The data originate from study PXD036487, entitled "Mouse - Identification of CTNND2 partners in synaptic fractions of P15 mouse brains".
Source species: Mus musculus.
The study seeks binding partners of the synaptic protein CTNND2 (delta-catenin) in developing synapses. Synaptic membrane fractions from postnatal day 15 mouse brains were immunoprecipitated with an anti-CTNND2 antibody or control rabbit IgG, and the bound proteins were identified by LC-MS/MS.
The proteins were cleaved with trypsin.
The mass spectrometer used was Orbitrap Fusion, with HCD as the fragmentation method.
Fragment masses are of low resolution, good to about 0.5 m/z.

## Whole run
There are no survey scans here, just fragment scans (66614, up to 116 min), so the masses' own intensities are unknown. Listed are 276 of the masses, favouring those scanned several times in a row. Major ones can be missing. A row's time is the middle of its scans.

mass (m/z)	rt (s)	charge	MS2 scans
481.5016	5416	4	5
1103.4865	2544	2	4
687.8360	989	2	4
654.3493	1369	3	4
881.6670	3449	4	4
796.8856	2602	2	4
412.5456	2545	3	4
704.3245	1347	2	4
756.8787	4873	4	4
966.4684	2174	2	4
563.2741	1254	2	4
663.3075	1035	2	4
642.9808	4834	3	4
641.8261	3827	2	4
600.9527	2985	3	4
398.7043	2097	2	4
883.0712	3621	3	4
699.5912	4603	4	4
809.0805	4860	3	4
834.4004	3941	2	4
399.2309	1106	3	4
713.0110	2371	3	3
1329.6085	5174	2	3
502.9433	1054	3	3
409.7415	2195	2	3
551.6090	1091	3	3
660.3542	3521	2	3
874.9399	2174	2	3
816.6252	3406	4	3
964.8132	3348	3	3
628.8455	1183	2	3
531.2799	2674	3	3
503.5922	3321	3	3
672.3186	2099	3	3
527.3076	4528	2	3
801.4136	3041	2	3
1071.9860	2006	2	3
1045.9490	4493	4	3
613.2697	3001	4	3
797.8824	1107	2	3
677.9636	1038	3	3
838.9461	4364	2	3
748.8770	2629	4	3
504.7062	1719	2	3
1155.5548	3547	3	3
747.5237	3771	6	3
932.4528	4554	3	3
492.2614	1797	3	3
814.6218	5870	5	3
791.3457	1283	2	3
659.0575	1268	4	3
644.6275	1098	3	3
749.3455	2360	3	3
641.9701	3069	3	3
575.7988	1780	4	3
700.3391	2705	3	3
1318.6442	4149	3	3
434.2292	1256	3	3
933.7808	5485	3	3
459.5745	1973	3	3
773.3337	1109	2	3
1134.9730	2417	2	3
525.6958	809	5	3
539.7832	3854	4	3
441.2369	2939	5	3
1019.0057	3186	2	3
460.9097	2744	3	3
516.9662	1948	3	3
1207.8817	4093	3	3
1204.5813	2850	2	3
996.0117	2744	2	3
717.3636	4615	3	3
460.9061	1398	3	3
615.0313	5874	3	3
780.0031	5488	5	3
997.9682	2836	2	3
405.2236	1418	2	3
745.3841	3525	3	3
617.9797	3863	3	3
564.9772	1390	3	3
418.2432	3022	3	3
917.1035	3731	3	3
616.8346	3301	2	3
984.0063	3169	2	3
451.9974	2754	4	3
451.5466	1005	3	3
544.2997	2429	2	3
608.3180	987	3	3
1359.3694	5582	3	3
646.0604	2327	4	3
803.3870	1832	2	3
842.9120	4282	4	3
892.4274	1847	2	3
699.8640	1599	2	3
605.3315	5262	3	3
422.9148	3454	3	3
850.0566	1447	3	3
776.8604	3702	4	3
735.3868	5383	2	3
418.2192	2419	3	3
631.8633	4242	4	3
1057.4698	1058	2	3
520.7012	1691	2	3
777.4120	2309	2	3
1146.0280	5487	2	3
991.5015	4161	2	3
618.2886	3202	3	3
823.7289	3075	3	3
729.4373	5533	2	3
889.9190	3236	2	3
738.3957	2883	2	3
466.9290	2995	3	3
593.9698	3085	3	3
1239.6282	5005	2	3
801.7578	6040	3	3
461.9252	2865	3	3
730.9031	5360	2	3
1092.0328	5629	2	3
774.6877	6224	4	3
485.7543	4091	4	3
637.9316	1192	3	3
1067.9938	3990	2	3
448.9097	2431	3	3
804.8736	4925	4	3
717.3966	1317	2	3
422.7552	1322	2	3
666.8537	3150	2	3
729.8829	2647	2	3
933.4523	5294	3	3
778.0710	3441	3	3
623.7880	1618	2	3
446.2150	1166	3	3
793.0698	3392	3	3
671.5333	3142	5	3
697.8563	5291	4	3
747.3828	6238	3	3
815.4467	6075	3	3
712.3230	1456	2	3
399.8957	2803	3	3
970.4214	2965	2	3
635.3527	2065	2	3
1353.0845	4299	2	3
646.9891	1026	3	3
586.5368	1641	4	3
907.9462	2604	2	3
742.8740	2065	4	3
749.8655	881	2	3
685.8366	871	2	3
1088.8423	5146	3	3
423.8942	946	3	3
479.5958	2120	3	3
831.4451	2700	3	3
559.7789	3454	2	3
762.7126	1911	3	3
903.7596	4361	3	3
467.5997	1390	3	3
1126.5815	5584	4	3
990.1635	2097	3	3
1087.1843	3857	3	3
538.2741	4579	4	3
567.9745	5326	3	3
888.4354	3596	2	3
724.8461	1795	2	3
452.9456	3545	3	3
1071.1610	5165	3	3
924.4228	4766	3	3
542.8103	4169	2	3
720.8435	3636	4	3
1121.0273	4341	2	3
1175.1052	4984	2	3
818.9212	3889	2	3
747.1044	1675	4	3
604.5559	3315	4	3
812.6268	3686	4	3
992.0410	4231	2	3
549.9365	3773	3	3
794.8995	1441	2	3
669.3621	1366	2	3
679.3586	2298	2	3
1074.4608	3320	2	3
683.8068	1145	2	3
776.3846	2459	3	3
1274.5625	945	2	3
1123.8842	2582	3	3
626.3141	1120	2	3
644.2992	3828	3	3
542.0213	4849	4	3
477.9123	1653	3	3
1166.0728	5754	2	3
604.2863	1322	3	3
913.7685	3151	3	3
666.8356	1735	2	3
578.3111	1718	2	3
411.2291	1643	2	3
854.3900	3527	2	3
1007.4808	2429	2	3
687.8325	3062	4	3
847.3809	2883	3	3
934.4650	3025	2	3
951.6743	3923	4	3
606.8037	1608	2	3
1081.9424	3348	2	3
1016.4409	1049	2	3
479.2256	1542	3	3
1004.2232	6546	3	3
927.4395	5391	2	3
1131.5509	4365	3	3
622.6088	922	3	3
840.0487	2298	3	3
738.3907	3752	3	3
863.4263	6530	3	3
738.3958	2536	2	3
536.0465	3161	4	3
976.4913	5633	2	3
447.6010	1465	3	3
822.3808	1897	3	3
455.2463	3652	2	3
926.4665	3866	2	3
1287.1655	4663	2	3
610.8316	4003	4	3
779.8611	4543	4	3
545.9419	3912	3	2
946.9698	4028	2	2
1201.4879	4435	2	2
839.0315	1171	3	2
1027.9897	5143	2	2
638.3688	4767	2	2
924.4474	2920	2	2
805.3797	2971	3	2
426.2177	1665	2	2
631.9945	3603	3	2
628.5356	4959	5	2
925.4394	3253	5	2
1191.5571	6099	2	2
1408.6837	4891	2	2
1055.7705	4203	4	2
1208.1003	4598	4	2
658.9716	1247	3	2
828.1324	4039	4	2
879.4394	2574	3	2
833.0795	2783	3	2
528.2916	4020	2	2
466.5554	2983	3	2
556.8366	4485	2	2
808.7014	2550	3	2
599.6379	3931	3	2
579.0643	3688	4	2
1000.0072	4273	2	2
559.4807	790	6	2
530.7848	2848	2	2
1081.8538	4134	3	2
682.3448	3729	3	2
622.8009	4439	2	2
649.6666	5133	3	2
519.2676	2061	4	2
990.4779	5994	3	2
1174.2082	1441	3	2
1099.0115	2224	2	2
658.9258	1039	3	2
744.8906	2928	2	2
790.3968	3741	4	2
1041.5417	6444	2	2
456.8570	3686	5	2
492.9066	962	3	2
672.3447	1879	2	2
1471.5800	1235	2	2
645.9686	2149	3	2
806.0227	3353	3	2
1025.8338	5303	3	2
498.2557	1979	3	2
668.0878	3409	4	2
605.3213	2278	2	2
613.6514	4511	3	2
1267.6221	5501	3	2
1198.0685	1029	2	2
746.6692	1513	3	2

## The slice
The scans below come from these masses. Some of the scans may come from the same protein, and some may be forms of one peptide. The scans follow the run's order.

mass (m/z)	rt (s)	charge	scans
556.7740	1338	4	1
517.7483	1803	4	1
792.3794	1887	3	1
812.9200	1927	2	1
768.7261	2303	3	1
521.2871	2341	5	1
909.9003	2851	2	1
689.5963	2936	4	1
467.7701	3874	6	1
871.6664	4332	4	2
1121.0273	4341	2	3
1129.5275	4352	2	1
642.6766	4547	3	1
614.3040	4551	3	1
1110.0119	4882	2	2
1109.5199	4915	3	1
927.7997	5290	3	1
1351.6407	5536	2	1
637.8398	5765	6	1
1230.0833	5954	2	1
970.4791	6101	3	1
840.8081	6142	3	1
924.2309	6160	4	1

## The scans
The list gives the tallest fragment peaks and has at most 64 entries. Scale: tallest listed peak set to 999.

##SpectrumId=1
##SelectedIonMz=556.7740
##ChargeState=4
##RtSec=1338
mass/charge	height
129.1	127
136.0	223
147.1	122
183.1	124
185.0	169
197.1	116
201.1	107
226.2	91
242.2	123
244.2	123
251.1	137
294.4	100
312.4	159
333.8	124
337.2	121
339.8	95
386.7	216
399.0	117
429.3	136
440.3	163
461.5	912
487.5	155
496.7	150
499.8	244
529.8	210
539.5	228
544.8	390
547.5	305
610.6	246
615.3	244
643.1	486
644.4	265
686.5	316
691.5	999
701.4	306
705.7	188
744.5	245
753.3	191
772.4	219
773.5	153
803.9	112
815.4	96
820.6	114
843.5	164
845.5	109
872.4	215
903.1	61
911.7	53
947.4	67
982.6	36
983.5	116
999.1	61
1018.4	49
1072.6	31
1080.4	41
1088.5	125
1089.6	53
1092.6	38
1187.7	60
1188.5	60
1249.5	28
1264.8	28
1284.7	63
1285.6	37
Assigned peaks:
691.5 y_12 2+
461.5 y_12 3+
643.1 y_11 2+
544.8 y_9 2+
686.5 y_5
701.4 b_6
744.5 a_7
772.4 b_7
386.7 b_7 2+
843.5 b_8
440.3 y_3
312.4 y_2
251.1 b_4 2+
429.3 y_11 3+
1088.5 y_9
1284.7 y_11
1187.7 y_10
1089.6 y_9 isotope
1285.6 y_11 isotope
Candidate: RQSESIAAPPVASEDMDKHR (98%)
From: DmX-like protein 2 (Dmxl2, Q8BPN8)

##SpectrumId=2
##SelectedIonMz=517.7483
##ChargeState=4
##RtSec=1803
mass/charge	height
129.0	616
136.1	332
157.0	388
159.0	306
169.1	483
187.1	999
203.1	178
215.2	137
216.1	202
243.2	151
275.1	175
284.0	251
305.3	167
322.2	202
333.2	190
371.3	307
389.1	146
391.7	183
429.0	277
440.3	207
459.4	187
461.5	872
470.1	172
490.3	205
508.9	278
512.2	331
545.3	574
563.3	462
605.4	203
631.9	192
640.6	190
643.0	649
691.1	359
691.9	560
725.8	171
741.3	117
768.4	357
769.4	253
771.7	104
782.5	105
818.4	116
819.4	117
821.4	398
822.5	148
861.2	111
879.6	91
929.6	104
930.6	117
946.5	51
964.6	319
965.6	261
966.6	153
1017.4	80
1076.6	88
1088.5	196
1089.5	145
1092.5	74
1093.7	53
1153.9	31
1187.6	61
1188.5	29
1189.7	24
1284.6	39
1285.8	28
Against scan 1, the neutral mass is about 156.10 Da lighter. Recurring here: that scan's y_3, y_9, y_10, y_11, y_11 2+, y_11 3+ and y_12 3+. Shifted by that mass: that scan's b_6 to 545.3 (b_5 here).
Assigned peaks:
461.5 y_12 3+
643.0 y_11 2+
545.3 b_5
157.0 y_1-H2O or y_2 2+
429.0 y_11 3+
440.3 y_3
216.1 b_2
1088.5 y_9
1089.5 y_9 isotope
930.6 y_7
819.4 y_15 2+
1017.4 y_8
1187.6 y_10
1284.6 y_11
1188.5 y_10 isotope
1285.8 y_11 isotope
Candidate: QSESIAAPPVASEDMDKHR (99%)
From: DmX-like protein 2 (Dmxl2, Q8BPN8)

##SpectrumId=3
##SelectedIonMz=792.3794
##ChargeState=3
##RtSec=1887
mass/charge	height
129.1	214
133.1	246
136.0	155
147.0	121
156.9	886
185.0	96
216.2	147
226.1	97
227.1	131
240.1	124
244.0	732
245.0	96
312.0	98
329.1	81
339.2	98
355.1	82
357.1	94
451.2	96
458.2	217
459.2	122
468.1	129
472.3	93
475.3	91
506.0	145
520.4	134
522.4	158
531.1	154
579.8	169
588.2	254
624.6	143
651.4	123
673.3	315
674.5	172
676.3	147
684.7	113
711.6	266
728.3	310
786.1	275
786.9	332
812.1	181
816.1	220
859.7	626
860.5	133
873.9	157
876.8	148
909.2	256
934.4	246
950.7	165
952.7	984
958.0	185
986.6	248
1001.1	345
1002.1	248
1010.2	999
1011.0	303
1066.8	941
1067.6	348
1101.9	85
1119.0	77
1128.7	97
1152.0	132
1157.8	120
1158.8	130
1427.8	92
Assigned peaks:
1010.2 y_19 2+
952.7 y_18 2+
1066.8 y_20 2+
156.9 y_1-H2O
244.0 b_2
859.7 y_16 2+
1001.1 y_19-H2O 2+
673.3 y_6
909.2 y_17 2+
986.6 y_9
816.1 y_15 2+
458.2 y_4
674.5 y_6 isotope
522.4 y_10 2+
227.1 b_2-NH3
357.1 b_3
329.1 a_3
Candidate: DQLDSVSGRMENGPSESKPVSR (99%)
From: DmX-like protein 2 (Dmxl2, Q8BPN8)

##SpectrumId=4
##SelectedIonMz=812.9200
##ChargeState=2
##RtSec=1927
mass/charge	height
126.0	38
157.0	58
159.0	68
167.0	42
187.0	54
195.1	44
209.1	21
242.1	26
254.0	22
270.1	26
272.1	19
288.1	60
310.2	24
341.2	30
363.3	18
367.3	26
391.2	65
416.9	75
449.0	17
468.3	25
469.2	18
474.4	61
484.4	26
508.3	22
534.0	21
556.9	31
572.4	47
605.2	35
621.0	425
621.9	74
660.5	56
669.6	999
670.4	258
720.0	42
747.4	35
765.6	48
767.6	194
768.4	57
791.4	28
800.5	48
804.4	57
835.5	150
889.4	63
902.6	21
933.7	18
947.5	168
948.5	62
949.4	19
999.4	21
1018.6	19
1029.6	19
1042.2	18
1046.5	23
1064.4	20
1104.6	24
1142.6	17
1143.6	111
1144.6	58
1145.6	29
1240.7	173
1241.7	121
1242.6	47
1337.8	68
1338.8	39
Assigned peaks:
669.6 y_12 2+
621.0 y_11 2+
1240.7 y_11
947.5 y_8
1241.7 y_11 isotope
1143.6 y_10
1337.8 y_12
948.5 y_8 isotope
474.4 y_8 2+
288.1 b_3
1144.6 y_10 isotope
187.0 b_2
572.4 y_10 2+
720.0 y_13 2+
1338.8 y_12 isotope
747.4 a_8
270.1 b_3-H2O
367.3 b_4-H2O
310.2 y_2
1046.5 y_9
1029.6 y_9-NH3
Candidate: DATPPPVPAERPSYK (99%)
From: DmX-like protein 2 (Dmxl2, Q8BPN8)

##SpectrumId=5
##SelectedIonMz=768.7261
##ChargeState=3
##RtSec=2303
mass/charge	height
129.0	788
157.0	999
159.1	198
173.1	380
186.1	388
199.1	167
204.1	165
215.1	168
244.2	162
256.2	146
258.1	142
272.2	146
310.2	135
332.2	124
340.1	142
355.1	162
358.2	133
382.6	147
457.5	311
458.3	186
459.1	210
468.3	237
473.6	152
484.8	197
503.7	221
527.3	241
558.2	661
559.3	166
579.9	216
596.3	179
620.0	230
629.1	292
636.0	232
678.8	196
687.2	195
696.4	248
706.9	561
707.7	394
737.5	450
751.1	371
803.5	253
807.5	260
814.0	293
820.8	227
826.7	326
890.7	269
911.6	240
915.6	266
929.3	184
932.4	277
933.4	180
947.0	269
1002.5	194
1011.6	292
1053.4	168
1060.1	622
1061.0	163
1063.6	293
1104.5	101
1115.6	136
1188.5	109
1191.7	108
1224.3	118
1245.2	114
Assigned peaks:
129.0 y_1-H2O
558.2 y_5
1060.1 y_19 2+
186.1 b_2
826.7 y_15 2+
1063.6 y_9
1011.6 y_18 2+
932.4 y_8
947.0 y_17 2+
890.7 y_16 2+
933.4 y_8 isotope
596.3 y_10 2+
559.3 y_5 isotope
204.1 y_2
332.2 y_3
1191.7 y_10
Candidate: GKPELQSSASQQMLNFPEKGK (99%)
From: a variant or close relative of SWI/SNF complex subunit SMARCC2 (Smarcc2, Q6PDG5)

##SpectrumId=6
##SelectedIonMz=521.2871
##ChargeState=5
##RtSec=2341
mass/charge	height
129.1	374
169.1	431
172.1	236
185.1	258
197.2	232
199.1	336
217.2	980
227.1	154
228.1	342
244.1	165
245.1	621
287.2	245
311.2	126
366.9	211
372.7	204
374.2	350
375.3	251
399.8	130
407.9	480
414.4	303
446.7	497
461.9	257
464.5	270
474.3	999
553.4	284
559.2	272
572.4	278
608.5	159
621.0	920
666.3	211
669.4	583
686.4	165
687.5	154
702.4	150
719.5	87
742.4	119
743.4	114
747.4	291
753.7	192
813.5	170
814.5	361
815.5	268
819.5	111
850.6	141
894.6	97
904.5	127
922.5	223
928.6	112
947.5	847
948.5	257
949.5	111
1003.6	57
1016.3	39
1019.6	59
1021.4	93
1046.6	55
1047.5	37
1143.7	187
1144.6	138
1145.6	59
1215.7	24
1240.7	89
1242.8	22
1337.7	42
Relative to scan 4, the neutral mass is about 977.57 Da heavier. The peaks in common include scan 4's y_8, y_9, y_10, y_10 2+, y_11, y_11 2+, y_12 and y_12 2+.
Assigned peaks:
217.2 a_2
621.0 y_11 2+
947.5 y_8
245.1 b_2
669.4 y_12 2+
446.7 y_12 3+
129.1 y_1-H2O
199.1 y_3 2+
572.4 y_10 2+
948.5 y_8 isotope
1143.7 y_10
227.1 b_2-H2O
850.6 b_8 or y_7
1144.6 y_10 isotope
819.5 b_16-H2O 2+ or b_23 3+
1240.7 y_11
1046.6 y_9
1337.7 y_12
1047.5 y_9 isotope
Candidate: MLVPGRPVKDATPPPVPAERPSYK (99%)
From: DmX-like protein 2 (Dmxl2, Q8BPN8)

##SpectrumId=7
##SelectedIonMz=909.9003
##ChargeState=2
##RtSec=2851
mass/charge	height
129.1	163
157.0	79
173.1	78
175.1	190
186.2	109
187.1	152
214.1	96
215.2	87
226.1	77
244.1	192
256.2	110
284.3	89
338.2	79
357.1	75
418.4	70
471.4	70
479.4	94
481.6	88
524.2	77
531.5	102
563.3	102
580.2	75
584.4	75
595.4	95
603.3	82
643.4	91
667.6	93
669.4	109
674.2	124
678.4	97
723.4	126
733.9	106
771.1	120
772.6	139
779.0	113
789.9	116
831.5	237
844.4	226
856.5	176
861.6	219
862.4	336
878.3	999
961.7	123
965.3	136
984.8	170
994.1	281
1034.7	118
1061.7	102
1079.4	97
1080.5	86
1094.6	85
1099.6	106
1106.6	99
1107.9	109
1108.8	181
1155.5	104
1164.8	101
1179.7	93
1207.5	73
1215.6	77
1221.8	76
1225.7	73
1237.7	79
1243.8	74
Assigned peaks:
862.4 y_8
844.4 y_8-H2O
175.1 y_1
965.3 y_9
563.3 y_5-H2O
678.4 y_6
1079.4 y_10
214.1 y_2-H2O
284.3 b_3-H2O
157.0 y_1-H2O
418.4 y_4
Candidate: STLTSSYNCPSPYADGR (90%)
From: Cadherin EGF LAG seven-pass G-type receptor 2 (Celsr2, Q9R0M0)

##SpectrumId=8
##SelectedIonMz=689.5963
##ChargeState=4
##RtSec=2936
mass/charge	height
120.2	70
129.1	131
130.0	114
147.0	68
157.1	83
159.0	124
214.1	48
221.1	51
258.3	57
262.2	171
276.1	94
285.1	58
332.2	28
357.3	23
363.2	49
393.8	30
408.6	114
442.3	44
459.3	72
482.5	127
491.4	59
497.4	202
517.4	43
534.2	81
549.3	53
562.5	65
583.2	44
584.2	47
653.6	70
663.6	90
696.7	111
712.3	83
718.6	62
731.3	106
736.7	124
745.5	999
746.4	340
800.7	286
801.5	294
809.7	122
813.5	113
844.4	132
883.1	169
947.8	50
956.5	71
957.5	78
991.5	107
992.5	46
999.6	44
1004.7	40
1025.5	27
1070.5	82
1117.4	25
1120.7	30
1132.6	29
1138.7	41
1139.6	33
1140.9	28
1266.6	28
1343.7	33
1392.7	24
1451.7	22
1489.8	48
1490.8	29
Assigned peaks:
745.5 y_13 2+
801.5 y_7
497.4 y_13 3+ or b_4-H2O
883.1 y_15 2+
844.4 b_7
129.1 y_1-H2O
809.7 y_14 2+ or b_14-H2O 2+
696.7 y_12 2+
991.5 b_8
731.3 b_6
276.1 y_2
957.5 y_8
956.5 y_16 2+
653.6 y_11 2+
147.0 y_1
363.2 y_3
1489.8 y_13
584.2 b_5-H2O
992.5 b_8 isotope
1138.7 b_9
1139.6 b_9 isotope
1490.8 y_13 isotope
1266.6 b_10
1392.7 y_12
Candidate: KEKESEIFFQPSQGYRPPPFSEK (99%)
From: DmX-like protein 2 (Dmxl2, Q8BPN8)

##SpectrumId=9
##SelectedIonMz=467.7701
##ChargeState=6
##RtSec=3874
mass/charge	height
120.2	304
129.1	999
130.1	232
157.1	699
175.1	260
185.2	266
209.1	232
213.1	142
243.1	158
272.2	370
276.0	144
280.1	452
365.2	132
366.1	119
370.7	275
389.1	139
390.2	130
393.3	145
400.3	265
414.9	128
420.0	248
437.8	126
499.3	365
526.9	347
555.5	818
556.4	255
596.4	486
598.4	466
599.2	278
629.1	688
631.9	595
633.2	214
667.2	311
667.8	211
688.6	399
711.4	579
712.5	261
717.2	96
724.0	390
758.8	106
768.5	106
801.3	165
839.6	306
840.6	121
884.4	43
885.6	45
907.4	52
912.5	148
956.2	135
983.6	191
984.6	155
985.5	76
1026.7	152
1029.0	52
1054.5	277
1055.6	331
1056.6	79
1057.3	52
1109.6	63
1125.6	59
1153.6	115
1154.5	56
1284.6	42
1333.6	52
Assigned peaks:
555.5 y_11 2+
157.1 a_2 or y_1-H2O
629.1 y_12 2+
711.4 y_6
598.4 y_5
688.6 b_12 2+
724.0 b_13 2+
272.2 y_2
499.3 y_4
526.9 y_10 2+
839.6 y_7
120.2 imm F
185.2 b_2
400.3 y_3
712.5 y_6 isotope
175.1 y_1
393.3 b_4
840.6 y_7 isotope
768.5 b_22 3+
Candidate: LAAHPLNNRMWAAVFGGGVKLVVKPR (99%)
From: DmX-like protein 2 (Dmxl2, Q8BPN8)

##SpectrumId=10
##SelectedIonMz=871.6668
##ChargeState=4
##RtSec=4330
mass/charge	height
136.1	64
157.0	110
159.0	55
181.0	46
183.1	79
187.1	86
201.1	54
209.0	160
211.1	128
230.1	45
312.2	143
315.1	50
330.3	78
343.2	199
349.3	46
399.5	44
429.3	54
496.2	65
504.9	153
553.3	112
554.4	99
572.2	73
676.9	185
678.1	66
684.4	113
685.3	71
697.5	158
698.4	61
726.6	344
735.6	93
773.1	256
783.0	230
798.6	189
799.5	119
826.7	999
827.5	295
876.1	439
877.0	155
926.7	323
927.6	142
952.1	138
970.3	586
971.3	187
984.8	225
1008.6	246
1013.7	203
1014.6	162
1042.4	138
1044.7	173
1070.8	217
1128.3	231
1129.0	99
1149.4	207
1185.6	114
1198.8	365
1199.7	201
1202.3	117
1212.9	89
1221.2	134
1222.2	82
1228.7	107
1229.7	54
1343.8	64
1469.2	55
Assigned peaks:
826.7 y_16 2+
970.3 y_19 2+
876.1 y_17 2+
726.6 y_14 2+
926.7 y_18 2+
773.1 b_13 2+ or y_7
1128.3 y_22 2+
783.0 y_15 2+
1070.8 y_21 2+
1013.7 y_20 2+
343.2 b_2
798.6 b_6
676.9 y_13 2+
1042.4 y_10 or b_8
1221.2 y_24 2+ or b_22 2+
799.5 b_6 isotope
684.4 b_5
553.3 b_4
157.0 y_1-H2O
1228.7 b_10
496.2 y_4
136.1 imm Y
159.0 imm W
1229.7 b_10 isotope
Candidate: RWPLMNDEGEDNSSTVSIVGRPVAVSCSYTGR selected as M+1 (98%)
From: DmX-like protein 2 (Dmxl2, Q8BPN8)

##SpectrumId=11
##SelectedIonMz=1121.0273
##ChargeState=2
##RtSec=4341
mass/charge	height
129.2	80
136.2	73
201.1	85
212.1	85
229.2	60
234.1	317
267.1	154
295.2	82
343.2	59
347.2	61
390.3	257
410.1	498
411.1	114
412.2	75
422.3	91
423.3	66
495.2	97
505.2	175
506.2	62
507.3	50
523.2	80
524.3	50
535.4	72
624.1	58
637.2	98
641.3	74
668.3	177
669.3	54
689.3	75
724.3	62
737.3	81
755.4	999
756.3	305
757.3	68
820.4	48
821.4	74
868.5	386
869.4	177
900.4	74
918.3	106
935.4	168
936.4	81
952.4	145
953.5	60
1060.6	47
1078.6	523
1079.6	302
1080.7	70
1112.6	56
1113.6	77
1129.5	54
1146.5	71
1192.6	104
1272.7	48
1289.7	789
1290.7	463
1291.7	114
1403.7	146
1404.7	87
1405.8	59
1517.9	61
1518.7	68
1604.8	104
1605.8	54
Assigned peaks:
755.4 y_7
1289.7 y_12
1078.6 y_10
410.1 b_3
1290.7 y_12 isotope
868.5 y_8
234.1 y_2
756.3 y_7 isotope
1079.6 y_10 isotope
390.3 y_4
668.3 y_6
869.4 y_8 isotope
505.2 b_4-H2O or y_5
935.4 b_8-NH3
267.1 a_2
1403.7 y_13
952.4 b_8
411.1 b_3 isotope
1192.6 y_11
1604.8 y_15
637.2 b_5
495.2 a_4
1404.7 y_13 isotope
295.2 b_2
737.3 y_7-H2O
936.4 b_8-NH3 isotope
523.2 b_4
129.2 y_1-H2O
821.4 b_7-NH3
136.2 imm Y
1146.5 b_10-NH3
1518.7 y_14 isotope
724.3 b_6
1517.9 y_14
953.5 b_8 isotope
1605.8 y_15 isotope
669.3 y_6 isotope
820.4 b_7-H2O
1272.7 y_12-NH3
1060.6 y_10-H2O
Candidate: MYDLNSNNPNPIISYDGVSK (99%)
From: Target of rapamycin complex subunit LST8 (Mlst8, Q9DCJ1)

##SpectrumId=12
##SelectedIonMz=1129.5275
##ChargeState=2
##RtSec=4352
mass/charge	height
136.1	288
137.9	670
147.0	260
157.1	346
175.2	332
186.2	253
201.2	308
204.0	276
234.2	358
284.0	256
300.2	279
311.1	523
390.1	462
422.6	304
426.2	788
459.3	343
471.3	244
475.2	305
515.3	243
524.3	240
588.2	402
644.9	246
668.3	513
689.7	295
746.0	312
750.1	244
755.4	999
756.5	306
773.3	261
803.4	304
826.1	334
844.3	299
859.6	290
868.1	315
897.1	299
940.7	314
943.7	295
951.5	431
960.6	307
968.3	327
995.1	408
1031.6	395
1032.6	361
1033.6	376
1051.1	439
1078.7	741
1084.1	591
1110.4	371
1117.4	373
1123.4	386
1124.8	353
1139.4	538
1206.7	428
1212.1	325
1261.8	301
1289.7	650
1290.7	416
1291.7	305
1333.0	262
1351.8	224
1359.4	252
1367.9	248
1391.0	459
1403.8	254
Assigned peaks:
755.4 y_7
426.2 b_3
1078.7 y_10
1289.7 y_12
311.1 b_2
668.3 y_6
390.1 y_4
1290.7 y_12 isotope
234.2 y_2
968.3 b_8
756.5 y_7 isotope
136.1 imm Y
147.0 y_1
1403.8 y_13
Candidate: M(+15.99)YDLNSNNPNPIISYDGVSK selected as M+1 (99%)
From: Target of rapamycin complex subunit LST8 (Mlst8, Q9DCJ1)

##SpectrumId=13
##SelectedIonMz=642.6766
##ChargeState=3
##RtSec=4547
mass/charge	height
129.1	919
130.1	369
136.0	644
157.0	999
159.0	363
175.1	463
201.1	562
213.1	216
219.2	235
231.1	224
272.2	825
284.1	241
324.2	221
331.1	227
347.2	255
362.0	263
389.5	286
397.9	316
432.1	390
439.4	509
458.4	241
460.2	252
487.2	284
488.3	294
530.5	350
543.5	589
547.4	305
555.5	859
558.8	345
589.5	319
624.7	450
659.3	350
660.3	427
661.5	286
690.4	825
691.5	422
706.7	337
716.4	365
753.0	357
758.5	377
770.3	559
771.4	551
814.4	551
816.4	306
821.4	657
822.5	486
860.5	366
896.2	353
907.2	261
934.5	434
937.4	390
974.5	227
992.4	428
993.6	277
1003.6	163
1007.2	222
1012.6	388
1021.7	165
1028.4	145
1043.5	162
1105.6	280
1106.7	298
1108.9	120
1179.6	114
Assigned peaks:
129.1 y_1-H2O
690.4 y_6
272.2 a_2
821.4 y_7
814.4 y_14 2+
934.5 y_8
992.4 b_8
691.5 y_6 isotope
758.5 b_6
159.0 imm W
589.5 y_5
1105.6 b_9
993.6 b_8 isotope
907.2 y_15 2+
347.2 y_3
460.2 y_4
974.5 b_8-H2O
1021.7 y_9
Candidate: IWRTSNFSLMTELSIK (99%)
From: Target of rapamycin complex subunit LST8 (Mlst8, Q9DCJ1)

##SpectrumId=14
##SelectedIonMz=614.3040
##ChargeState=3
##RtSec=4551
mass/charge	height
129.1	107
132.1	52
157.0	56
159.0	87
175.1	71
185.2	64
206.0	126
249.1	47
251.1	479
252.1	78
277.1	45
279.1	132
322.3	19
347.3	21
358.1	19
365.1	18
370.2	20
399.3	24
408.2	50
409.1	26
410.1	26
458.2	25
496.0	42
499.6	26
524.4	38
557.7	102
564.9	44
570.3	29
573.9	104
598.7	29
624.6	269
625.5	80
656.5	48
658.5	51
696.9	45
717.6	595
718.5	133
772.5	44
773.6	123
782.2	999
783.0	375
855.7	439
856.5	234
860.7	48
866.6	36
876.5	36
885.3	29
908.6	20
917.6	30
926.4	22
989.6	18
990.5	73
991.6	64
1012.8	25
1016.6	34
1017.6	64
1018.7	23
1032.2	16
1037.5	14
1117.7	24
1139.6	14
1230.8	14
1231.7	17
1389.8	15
Assigned peaks:
782.2 y_12 2+
717.6 y_11 2+
251.1 a_2
855.7 y_13 2+
624.6 y_10 2+
279.1 b_2
573.9 y_9 2+
159.0 imm W
990.5 y_8
175.1 y_1
496.0 y_8 2+
524.4 y_4
876.5 y_7-NH3
322.3 y_2
Candidate: MFEWTRPQQLVCFR (99%)
From: DmX-like protein 2 (Dmxl2, Q8BPN8)

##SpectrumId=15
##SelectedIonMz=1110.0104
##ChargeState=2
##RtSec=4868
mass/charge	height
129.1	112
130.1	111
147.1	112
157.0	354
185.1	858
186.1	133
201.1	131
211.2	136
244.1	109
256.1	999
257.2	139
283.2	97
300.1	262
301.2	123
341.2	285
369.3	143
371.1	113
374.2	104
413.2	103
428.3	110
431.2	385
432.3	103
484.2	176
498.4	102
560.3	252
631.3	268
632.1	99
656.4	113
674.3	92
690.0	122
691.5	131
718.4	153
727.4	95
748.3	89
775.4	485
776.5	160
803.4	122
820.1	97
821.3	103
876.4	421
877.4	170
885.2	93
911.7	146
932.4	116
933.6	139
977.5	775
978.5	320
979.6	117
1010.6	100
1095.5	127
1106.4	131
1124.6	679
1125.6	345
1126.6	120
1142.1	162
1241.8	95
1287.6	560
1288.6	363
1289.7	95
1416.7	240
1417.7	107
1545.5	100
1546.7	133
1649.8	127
Assigned peaks:
256.1 b_3
185.1 b_2
977.5 y_10
1124.6 y_11
1287.6 y_12
775.4 y_8
876.4 y_9
431.2 y_4
1288.6 y_12 isotope
157.0 a_2
1125.6 y_11 isotope
978.5 y_10 isotope
341.2 a_4
631.3 y_6
560.3 y_5
1416.7 y_13
484.2 b_5
877.4 y_9 isotope
776.5 y_8 isotope
718.4 y_7
369.3 b_4
1095.5 b_10
803.4 b_8
932.4 b_9
656.4 b_7-H2O
147.1 y_1
129.1 y_1-H2O
1417.7 y_13 isotope
374.2 y_3
432.3 y_4 isotope
413.2 y_4-H2O
632.1 y_6 isotope
674.3 b_7
Candidate: ALALDSCEEYFTTGSAEGNIK (99%)
From: DmX-like protein 2 (Dmxl2, Q8BPN8)

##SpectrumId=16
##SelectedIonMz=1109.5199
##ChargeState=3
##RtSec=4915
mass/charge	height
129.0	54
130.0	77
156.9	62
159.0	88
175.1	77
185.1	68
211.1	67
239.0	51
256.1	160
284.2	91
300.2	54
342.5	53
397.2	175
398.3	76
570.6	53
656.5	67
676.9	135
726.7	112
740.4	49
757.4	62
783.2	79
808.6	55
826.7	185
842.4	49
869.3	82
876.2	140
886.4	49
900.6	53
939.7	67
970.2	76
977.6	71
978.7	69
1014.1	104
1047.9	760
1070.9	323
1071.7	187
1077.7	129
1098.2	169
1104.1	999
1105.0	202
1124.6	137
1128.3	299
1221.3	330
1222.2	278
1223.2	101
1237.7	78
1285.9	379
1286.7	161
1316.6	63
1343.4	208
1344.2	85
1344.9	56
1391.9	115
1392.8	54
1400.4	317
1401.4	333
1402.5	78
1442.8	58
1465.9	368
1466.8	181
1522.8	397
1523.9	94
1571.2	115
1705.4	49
Assigned peaks:
1047.9 y_30 3+
1285.9 y_25 2+
1465.9 y_28 2+
1221.3 y_24 2+
1070.9 y_21 2+
1400.4 y_27 2+
1128.3 y_22 2+
1343.4 y_26 2+
826.7 y_16 2+
397.2 b_3
256.1 a_2
876.2 y_17 2+
676.9 y_13 2+
1571.2 y_30 2+
726.7 y_14 2+
284.2 b_2
159.0 imm W
869.3 b_7-NH3
783.2 y_15 2+
175.1 y_1
970.2 y_19 2+
977.6 y_28 3+
757.4 b_6
570.6 y_11 2+
886.4 b_7
740.4 b_6-NH3
Candidate: WPLMNDEGEDNSSTVSIVGRPVAVSCSYTGR (99%)
From: DmX-like protein 2 (Dmxl2, Q8BPN8)

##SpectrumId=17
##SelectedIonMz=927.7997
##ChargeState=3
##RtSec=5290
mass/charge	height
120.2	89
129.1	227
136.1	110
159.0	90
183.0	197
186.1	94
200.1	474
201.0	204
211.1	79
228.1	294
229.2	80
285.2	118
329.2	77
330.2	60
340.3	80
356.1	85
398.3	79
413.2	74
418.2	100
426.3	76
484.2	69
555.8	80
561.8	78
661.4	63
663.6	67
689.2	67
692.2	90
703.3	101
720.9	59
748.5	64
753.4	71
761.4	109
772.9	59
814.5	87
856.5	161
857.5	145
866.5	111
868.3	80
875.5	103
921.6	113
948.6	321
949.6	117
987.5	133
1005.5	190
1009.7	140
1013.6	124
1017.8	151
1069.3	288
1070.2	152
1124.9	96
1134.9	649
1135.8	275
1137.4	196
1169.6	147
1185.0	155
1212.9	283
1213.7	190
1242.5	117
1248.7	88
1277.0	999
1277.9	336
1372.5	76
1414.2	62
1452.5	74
Assigned peaks:
1277.0 y_25 2+
1134.9 y_21 2+
200.1 a_2
948.6 y_18 2+
228.1 b_2
1069.3 y_20 2+
1212.9 y_23 2+
129.1 y_1-H2O
1005.5 y_19 2+
856.5 y_16 2+
285.2 b_3
866.5 b_9-H2O
418.2 y_4
120.2 imm F
356.1 b_4
211.1 b_2-NH3
426.3 y_9 2+
413.2 b_5
753.4 b_8-H2O
661.4 y_7
Candidate: NIGAGVMQIAISQDNRLFSCGADGTLK selected as M+2 (50%) / NIGAGVMQIAISQDN(+0.98)RLFSCGADGTLK selected as M+1 (40%) / NIGAGVMQIAISQ(+0.98)DNRLFSCGADGTLK selected as M+1 (10%)
The extra dalton could be deamidation or an isotope peak.
From: DmX-like protein 2 (Dmxl2, Q8BPN8)

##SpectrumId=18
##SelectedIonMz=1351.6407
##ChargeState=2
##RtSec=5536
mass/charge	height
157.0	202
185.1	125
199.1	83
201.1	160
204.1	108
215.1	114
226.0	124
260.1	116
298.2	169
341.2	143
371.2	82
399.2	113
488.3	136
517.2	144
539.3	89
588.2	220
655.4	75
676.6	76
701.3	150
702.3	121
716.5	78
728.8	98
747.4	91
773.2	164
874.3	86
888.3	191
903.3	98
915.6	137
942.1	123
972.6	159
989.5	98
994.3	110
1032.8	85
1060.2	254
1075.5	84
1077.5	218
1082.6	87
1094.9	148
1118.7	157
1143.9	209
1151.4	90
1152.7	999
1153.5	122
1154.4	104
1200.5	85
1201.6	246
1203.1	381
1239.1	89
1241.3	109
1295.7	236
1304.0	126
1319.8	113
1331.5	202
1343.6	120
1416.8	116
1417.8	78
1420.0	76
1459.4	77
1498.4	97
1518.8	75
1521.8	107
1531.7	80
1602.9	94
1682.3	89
Assigned peaks:
1152.7 y_21 2+
1203.1 y_22 2+
588.2 y_5
157.0 a_2
298.2 b_3
701.3 y_6
517.2 y_4
915.6 y_8
185.1 b_2
1343.6 b_13
260.1 y_2
1416.8 y_13
399.2 b_4
1602.9 y_15
1082.6 b_10-H2O
371.2 a_4 or y_3-NH3
1531.7 y_14
1417.8 y_13 isotope
Candidate: ALLTPQDEECADGDTEVDVIAEQLK (99%)
From: DmX-like protein 2 (Dmxl2, Q8BPN8)

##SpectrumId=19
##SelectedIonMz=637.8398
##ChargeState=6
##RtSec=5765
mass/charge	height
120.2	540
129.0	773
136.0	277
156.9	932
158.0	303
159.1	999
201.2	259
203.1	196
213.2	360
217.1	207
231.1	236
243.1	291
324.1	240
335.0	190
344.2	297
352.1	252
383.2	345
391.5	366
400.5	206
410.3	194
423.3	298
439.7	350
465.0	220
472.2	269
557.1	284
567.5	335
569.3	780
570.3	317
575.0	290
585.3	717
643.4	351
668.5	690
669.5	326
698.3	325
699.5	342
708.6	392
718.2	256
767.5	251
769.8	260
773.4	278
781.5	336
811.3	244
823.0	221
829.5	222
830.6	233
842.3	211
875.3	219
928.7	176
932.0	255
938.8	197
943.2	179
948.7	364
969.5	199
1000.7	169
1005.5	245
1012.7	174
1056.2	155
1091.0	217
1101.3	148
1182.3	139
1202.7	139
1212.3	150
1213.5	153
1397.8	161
Assigned peaks:
159.1 imm W
569.3 y_4
129.0 y_1-H2O
585.3 b_5
668.5 y_5
120.2 imm F
391.5 y_6 2+ or b_7-H2O 2+
948.7 y_16 2+
383.2 y_3
699.5 y_12 2+
781.5 y_6
669.5 y_5 isotope
698.3 b_6
570.3 y_4 isotope
472.2 b_4
932.0 b_24 3+
1005.5 y_17 2+
823.0 y_21 3+
465.0 b_8 2+ or y_7 2+
400.5 b_7 2+
1397.8 y_12
1213.5 b_20 2+
Candidate: KIETLLTEWNKNPDMLFTIHPVDGTFLVWHVK (99%)
From: DmX-like protein 2 (Dmxl2, Q8BPN8)

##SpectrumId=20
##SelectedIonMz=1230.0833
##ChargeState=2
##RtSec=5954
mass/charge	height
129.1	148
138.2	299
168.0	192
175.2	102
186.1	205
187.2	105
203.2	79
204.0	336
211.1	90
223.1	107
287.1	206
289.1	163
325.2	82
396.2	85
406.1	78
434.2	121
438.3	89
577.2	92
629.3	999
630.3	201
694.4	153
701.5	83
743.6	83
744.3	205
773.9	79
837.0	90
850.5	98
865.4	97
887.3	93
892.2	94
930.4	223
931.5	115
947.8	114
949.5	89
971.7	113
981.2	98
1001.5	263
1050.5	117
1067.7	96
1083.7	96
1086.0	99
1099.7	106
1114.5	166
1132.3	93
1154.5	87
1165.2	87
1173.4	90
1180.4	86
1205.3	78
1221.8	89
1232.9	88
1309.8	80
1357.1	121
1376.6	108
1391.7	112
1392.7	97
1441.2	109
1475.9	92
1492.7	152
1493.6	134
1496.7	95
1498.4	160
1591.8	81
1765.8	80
Assigned peaks:
629.3 y_5
1001.5 y_8
930.4 y_7
287.1 b_3
744.3 y_6
630.3 y_5 isotope
1114.5 y_9
289.1 y_2
694.4 b_6
1492.7 y_12
1493.6 y_12 isotope
434.2 b_4
1050.5 b_10-H2O
931.5 y_7 isotope
1391.7 y_11
175.2 y_1
850.5 b_8-H2O
1392.7 y_11 isotope
949.5 b_9-H2O
1591.8 y_13
1765.8 y_15
406.1 a_4
Candidate: TGQFFLSSVTYNLAWDPQDNR (99%)
From: DmX-like protein 2 (Dmxl2, Q8BPN8)

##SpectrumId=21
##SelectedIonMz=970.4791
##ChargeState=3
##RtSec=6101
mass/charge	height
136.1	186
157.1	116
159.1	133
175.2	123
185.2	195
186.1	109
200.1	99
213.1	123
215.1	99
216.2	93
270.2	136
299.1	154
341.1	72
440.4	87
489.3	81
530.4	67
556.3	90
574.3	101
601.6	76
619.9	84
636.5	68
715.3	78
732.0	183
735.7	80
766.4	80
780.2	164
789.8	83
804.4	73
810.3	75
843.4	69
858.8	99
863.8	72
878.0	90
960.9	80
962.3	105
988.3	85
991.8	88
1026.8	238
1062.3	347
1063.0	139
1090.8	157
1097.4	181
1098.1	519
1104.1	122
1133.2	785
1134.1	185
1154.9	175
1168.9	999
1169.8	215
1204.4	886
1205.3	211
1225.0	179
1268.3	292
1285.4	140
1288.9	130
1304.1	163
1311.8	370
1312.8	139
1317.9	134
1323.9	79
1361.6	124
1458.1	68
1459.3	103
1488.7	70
Assigned peaks:
1168.9 y_21 2+
1204.4 y_22 2+
1133.2 y_20 2+
1311.8 y_24 2+ or b_25 2+
1062.3 y_18 2+
1268.3 y_23 2+
1026.8 y_17 2+
732.0 y_12 2+ or y_19 3+
1097.4 y_19 2+
270.2 b_3-H2O or y_2-H2O
1361.6 y_25 2+
175.2 y_1
157.1 y_1-H2O
962.3 y_16 2+
574.3 b_6
556.3 b_6-H2O
789.8 y_13 2+
715.3 b_15-H2O 2+
530.4 y_4-H2O
Candidate: TSVSQAAAAAESEEDFLRQLGVTEMLR (99%)
From: Tubulin polyglutamylase complex subunit 1 (Tpgs1, Q99MS8)

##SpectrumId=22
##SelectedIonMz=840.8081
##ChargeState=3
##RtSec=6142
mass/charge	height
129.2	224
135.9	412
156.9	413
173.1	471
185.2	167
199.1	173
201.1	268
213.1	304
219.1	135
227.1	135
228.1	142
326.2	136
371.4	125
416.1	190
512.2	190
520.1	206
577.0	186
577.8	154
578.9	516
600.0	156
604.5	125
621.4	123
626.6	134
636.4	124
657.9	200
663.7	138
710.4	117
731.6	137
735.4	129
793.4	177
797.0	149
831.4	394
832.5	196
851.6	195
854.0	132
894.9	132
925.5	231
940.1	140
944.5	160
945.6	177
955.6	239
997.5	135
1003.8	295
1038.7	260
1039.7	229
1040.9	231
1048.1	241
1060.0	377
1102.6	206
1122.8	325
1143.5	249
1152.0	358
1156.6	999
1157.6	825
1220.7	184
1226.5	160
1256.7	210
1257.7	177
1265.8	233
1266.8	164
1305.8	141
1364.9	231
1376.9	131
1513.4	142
Assigned peaks:
1156.6 y_10
1157.6 y_10 isotope
578.9 y_10 2+
831.4 y_7
1152.0 b_11
1038.7 b_10
1265.8 b_13
1364.9 b_14
925.5 b_9
520.1 b_10 2+
832.5 y_7 isotope
199.1 b_2-NH3
1266.8 b_13 isotope
944.5 y_8
731.6 b_15 2+
371.4 y_3
Candidate: KSLDLTGPLLLGGVPDLPESFPVR (90%)
From: Cadherin EGF LAG seven-pass G-type receptor 2 (Celsr2, Q9R0M0)

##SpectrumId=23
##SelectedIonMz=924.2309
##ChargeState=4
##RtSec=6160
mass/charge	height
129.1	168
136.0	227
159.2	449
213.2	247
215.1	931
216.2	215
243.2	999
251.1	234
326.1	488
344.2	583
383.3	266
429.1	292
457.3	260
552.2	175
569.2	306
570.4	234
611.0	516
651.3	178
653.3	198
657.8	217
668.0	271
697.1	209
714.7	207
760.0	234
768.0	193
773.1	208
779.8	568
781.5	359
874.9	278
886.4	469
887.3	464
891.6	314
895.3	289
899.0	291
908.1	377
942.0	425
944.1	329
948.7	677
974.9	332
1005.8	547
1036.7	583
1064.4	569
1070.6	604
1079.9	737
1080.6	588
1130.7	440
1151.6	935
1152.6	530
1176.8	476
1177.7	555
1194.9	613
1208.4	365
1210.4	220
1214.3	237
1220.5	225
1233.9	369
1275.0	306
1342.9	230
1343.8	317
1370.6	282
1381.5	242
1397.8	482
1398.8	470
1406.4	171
Relative to scan 19, this peptide measures about 128.10 Da lighter. Recurring here: scan 19's y_3, y_4, y_6, y_12 and y_16 2+. Shifted by that mass: scan 19's b_4 to 344.2 (b_3 here), b_5 to 457.3 (b_4 here).
Assigned peaks:
243.2 b_2
1151.6 y_29 3+
215.1 a_2
948.7 y_16 2+
1070.6 y_18 2+
1080.6 b_18 2+
344.2 b_3
1397.8 y_12
1176.8 y_20 2+
1398.8 y_12 isotope
159.2 imm W
1233.9 y_21 2+
781.5 y_6
569.2 y_4
874.9 y_15 2+
383.3 y_3
457.3 b_4
1342.9 b_11
653.3 b_6-H2O
768.0 y_13 2+
651.3 y_5-NH3 or y_11 2+
552.2 y_4-NH3 or b_5-H2O
129.1 y_1-H2O
Candidate: IETLLTEWNKNPDMLFTIHPVDGTFLVWHVK (99%)
From: DmX-like protein 2 (Dmxl2, Q8BPN8)

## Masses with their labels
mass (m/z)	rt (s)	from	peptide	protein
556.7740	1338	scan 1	RQSESIAAPPVASEDMDKHR	Dmxl2
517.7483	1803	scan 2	QSESIAAPPVASEDMDKHR	Dmxl2
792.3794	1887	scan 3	DQLDSVSGRMENGPSESKPVSR	Dmxl2
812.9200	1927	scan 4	DATPPPVPAERPSYK	Dmxl2
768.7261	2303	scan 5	GKPELQSSASQQMLNFPEKGK	a variant or close relative of Smarcc2
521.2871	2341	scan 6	MLVPGRPVKDATPPPVPAERPSYK	Dmxl2
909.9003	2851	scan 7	STLTSSYNCPSPYADGR	Celsr2
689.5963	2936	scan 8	KEKESEIFFQPSQGYRPPPFSEK	Dmxl2
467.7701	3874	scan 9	LAAHPLNNRMWAAVFGGGVKLVVKPR	Dmxl2
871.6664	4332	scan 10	RWPLMNDEGEDNSSTVSIVGRPVAVSCSYTGR selected as M+1	Dmxl2
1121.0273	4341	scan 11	MYDLNSNNPNPIISYDGVSK	Mlst8
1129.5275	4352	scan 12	M(+15.99)YDLNSNNPNPIISYDGVSK selected as M+1	Mlst8
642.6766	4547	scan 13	IWRTSNFSLMTELSIK	Mlst8
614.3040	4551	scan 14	MFEWTRPQQLVCFR	Dmxl2
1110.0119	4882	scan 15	ALALDSCEEYFTTGSAEGNIK	Dmxl2
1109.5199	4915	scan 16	WPLMNDEGEDNSSTVSIVGRPVAVSCSYTGR	Dmxl2
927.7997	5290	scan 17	NIGAGVMQIAISQDNRLFSCGADGTLK selected as M+2 (uncertain)	Dmxl2
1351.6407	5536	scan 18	ALLTPQDEECADGDTEVDVIAEQLK	Dmxl2
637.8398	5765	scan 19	KIETLLTEWNKNPDMLFTIHPVDGTFLVWHVK	Dmxl2
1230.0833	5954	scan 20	TGQFFLSSVTYNLAWDPQDNR	Dmxl2
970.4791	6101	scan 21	TSVSQAAAAAESEEDFLRQLGVTEMLR	Tpgs1
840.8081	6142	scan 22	KSLDLTGPLLLGGVPDLPESFPVR	Celsr2
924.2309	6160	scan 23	IETLLTEWNKNPDMLFTIHPVDGTFLVWHVK	Dmxl2

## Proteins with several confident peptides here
- Scans 1, 2, 3, 4, 6, 8, 9, 10, 14, 15, 16, 17, 18, 19, 20 and 23: 16 peptides of DmX-like protein 2 (Dmxl2, Q8BPN8). These scans cover residues 104-124, 494-525, 870-892, 1051-1082, 1921-1942, 2014-2038, 2366-2411, 2418-2441, 2785-2798, 2943-2963 and 2988-3014 of its 3032 residues.
- Scans 7 and 22: 2 peptides of Cadherin EGF LAG seven-pass G-type receptor 2 (Celsr2, Q9R0M0). These scans cover residues 1515-1538 and 2638-2654 of its 2919 residues.
- Scans 11, 12 and 13: 2 peptides of Target of rapamycin complex subunit LST8 (Mlst8, Q9DCJ1). These scans cover residues 67-86 and 246-261 of its 326 residues.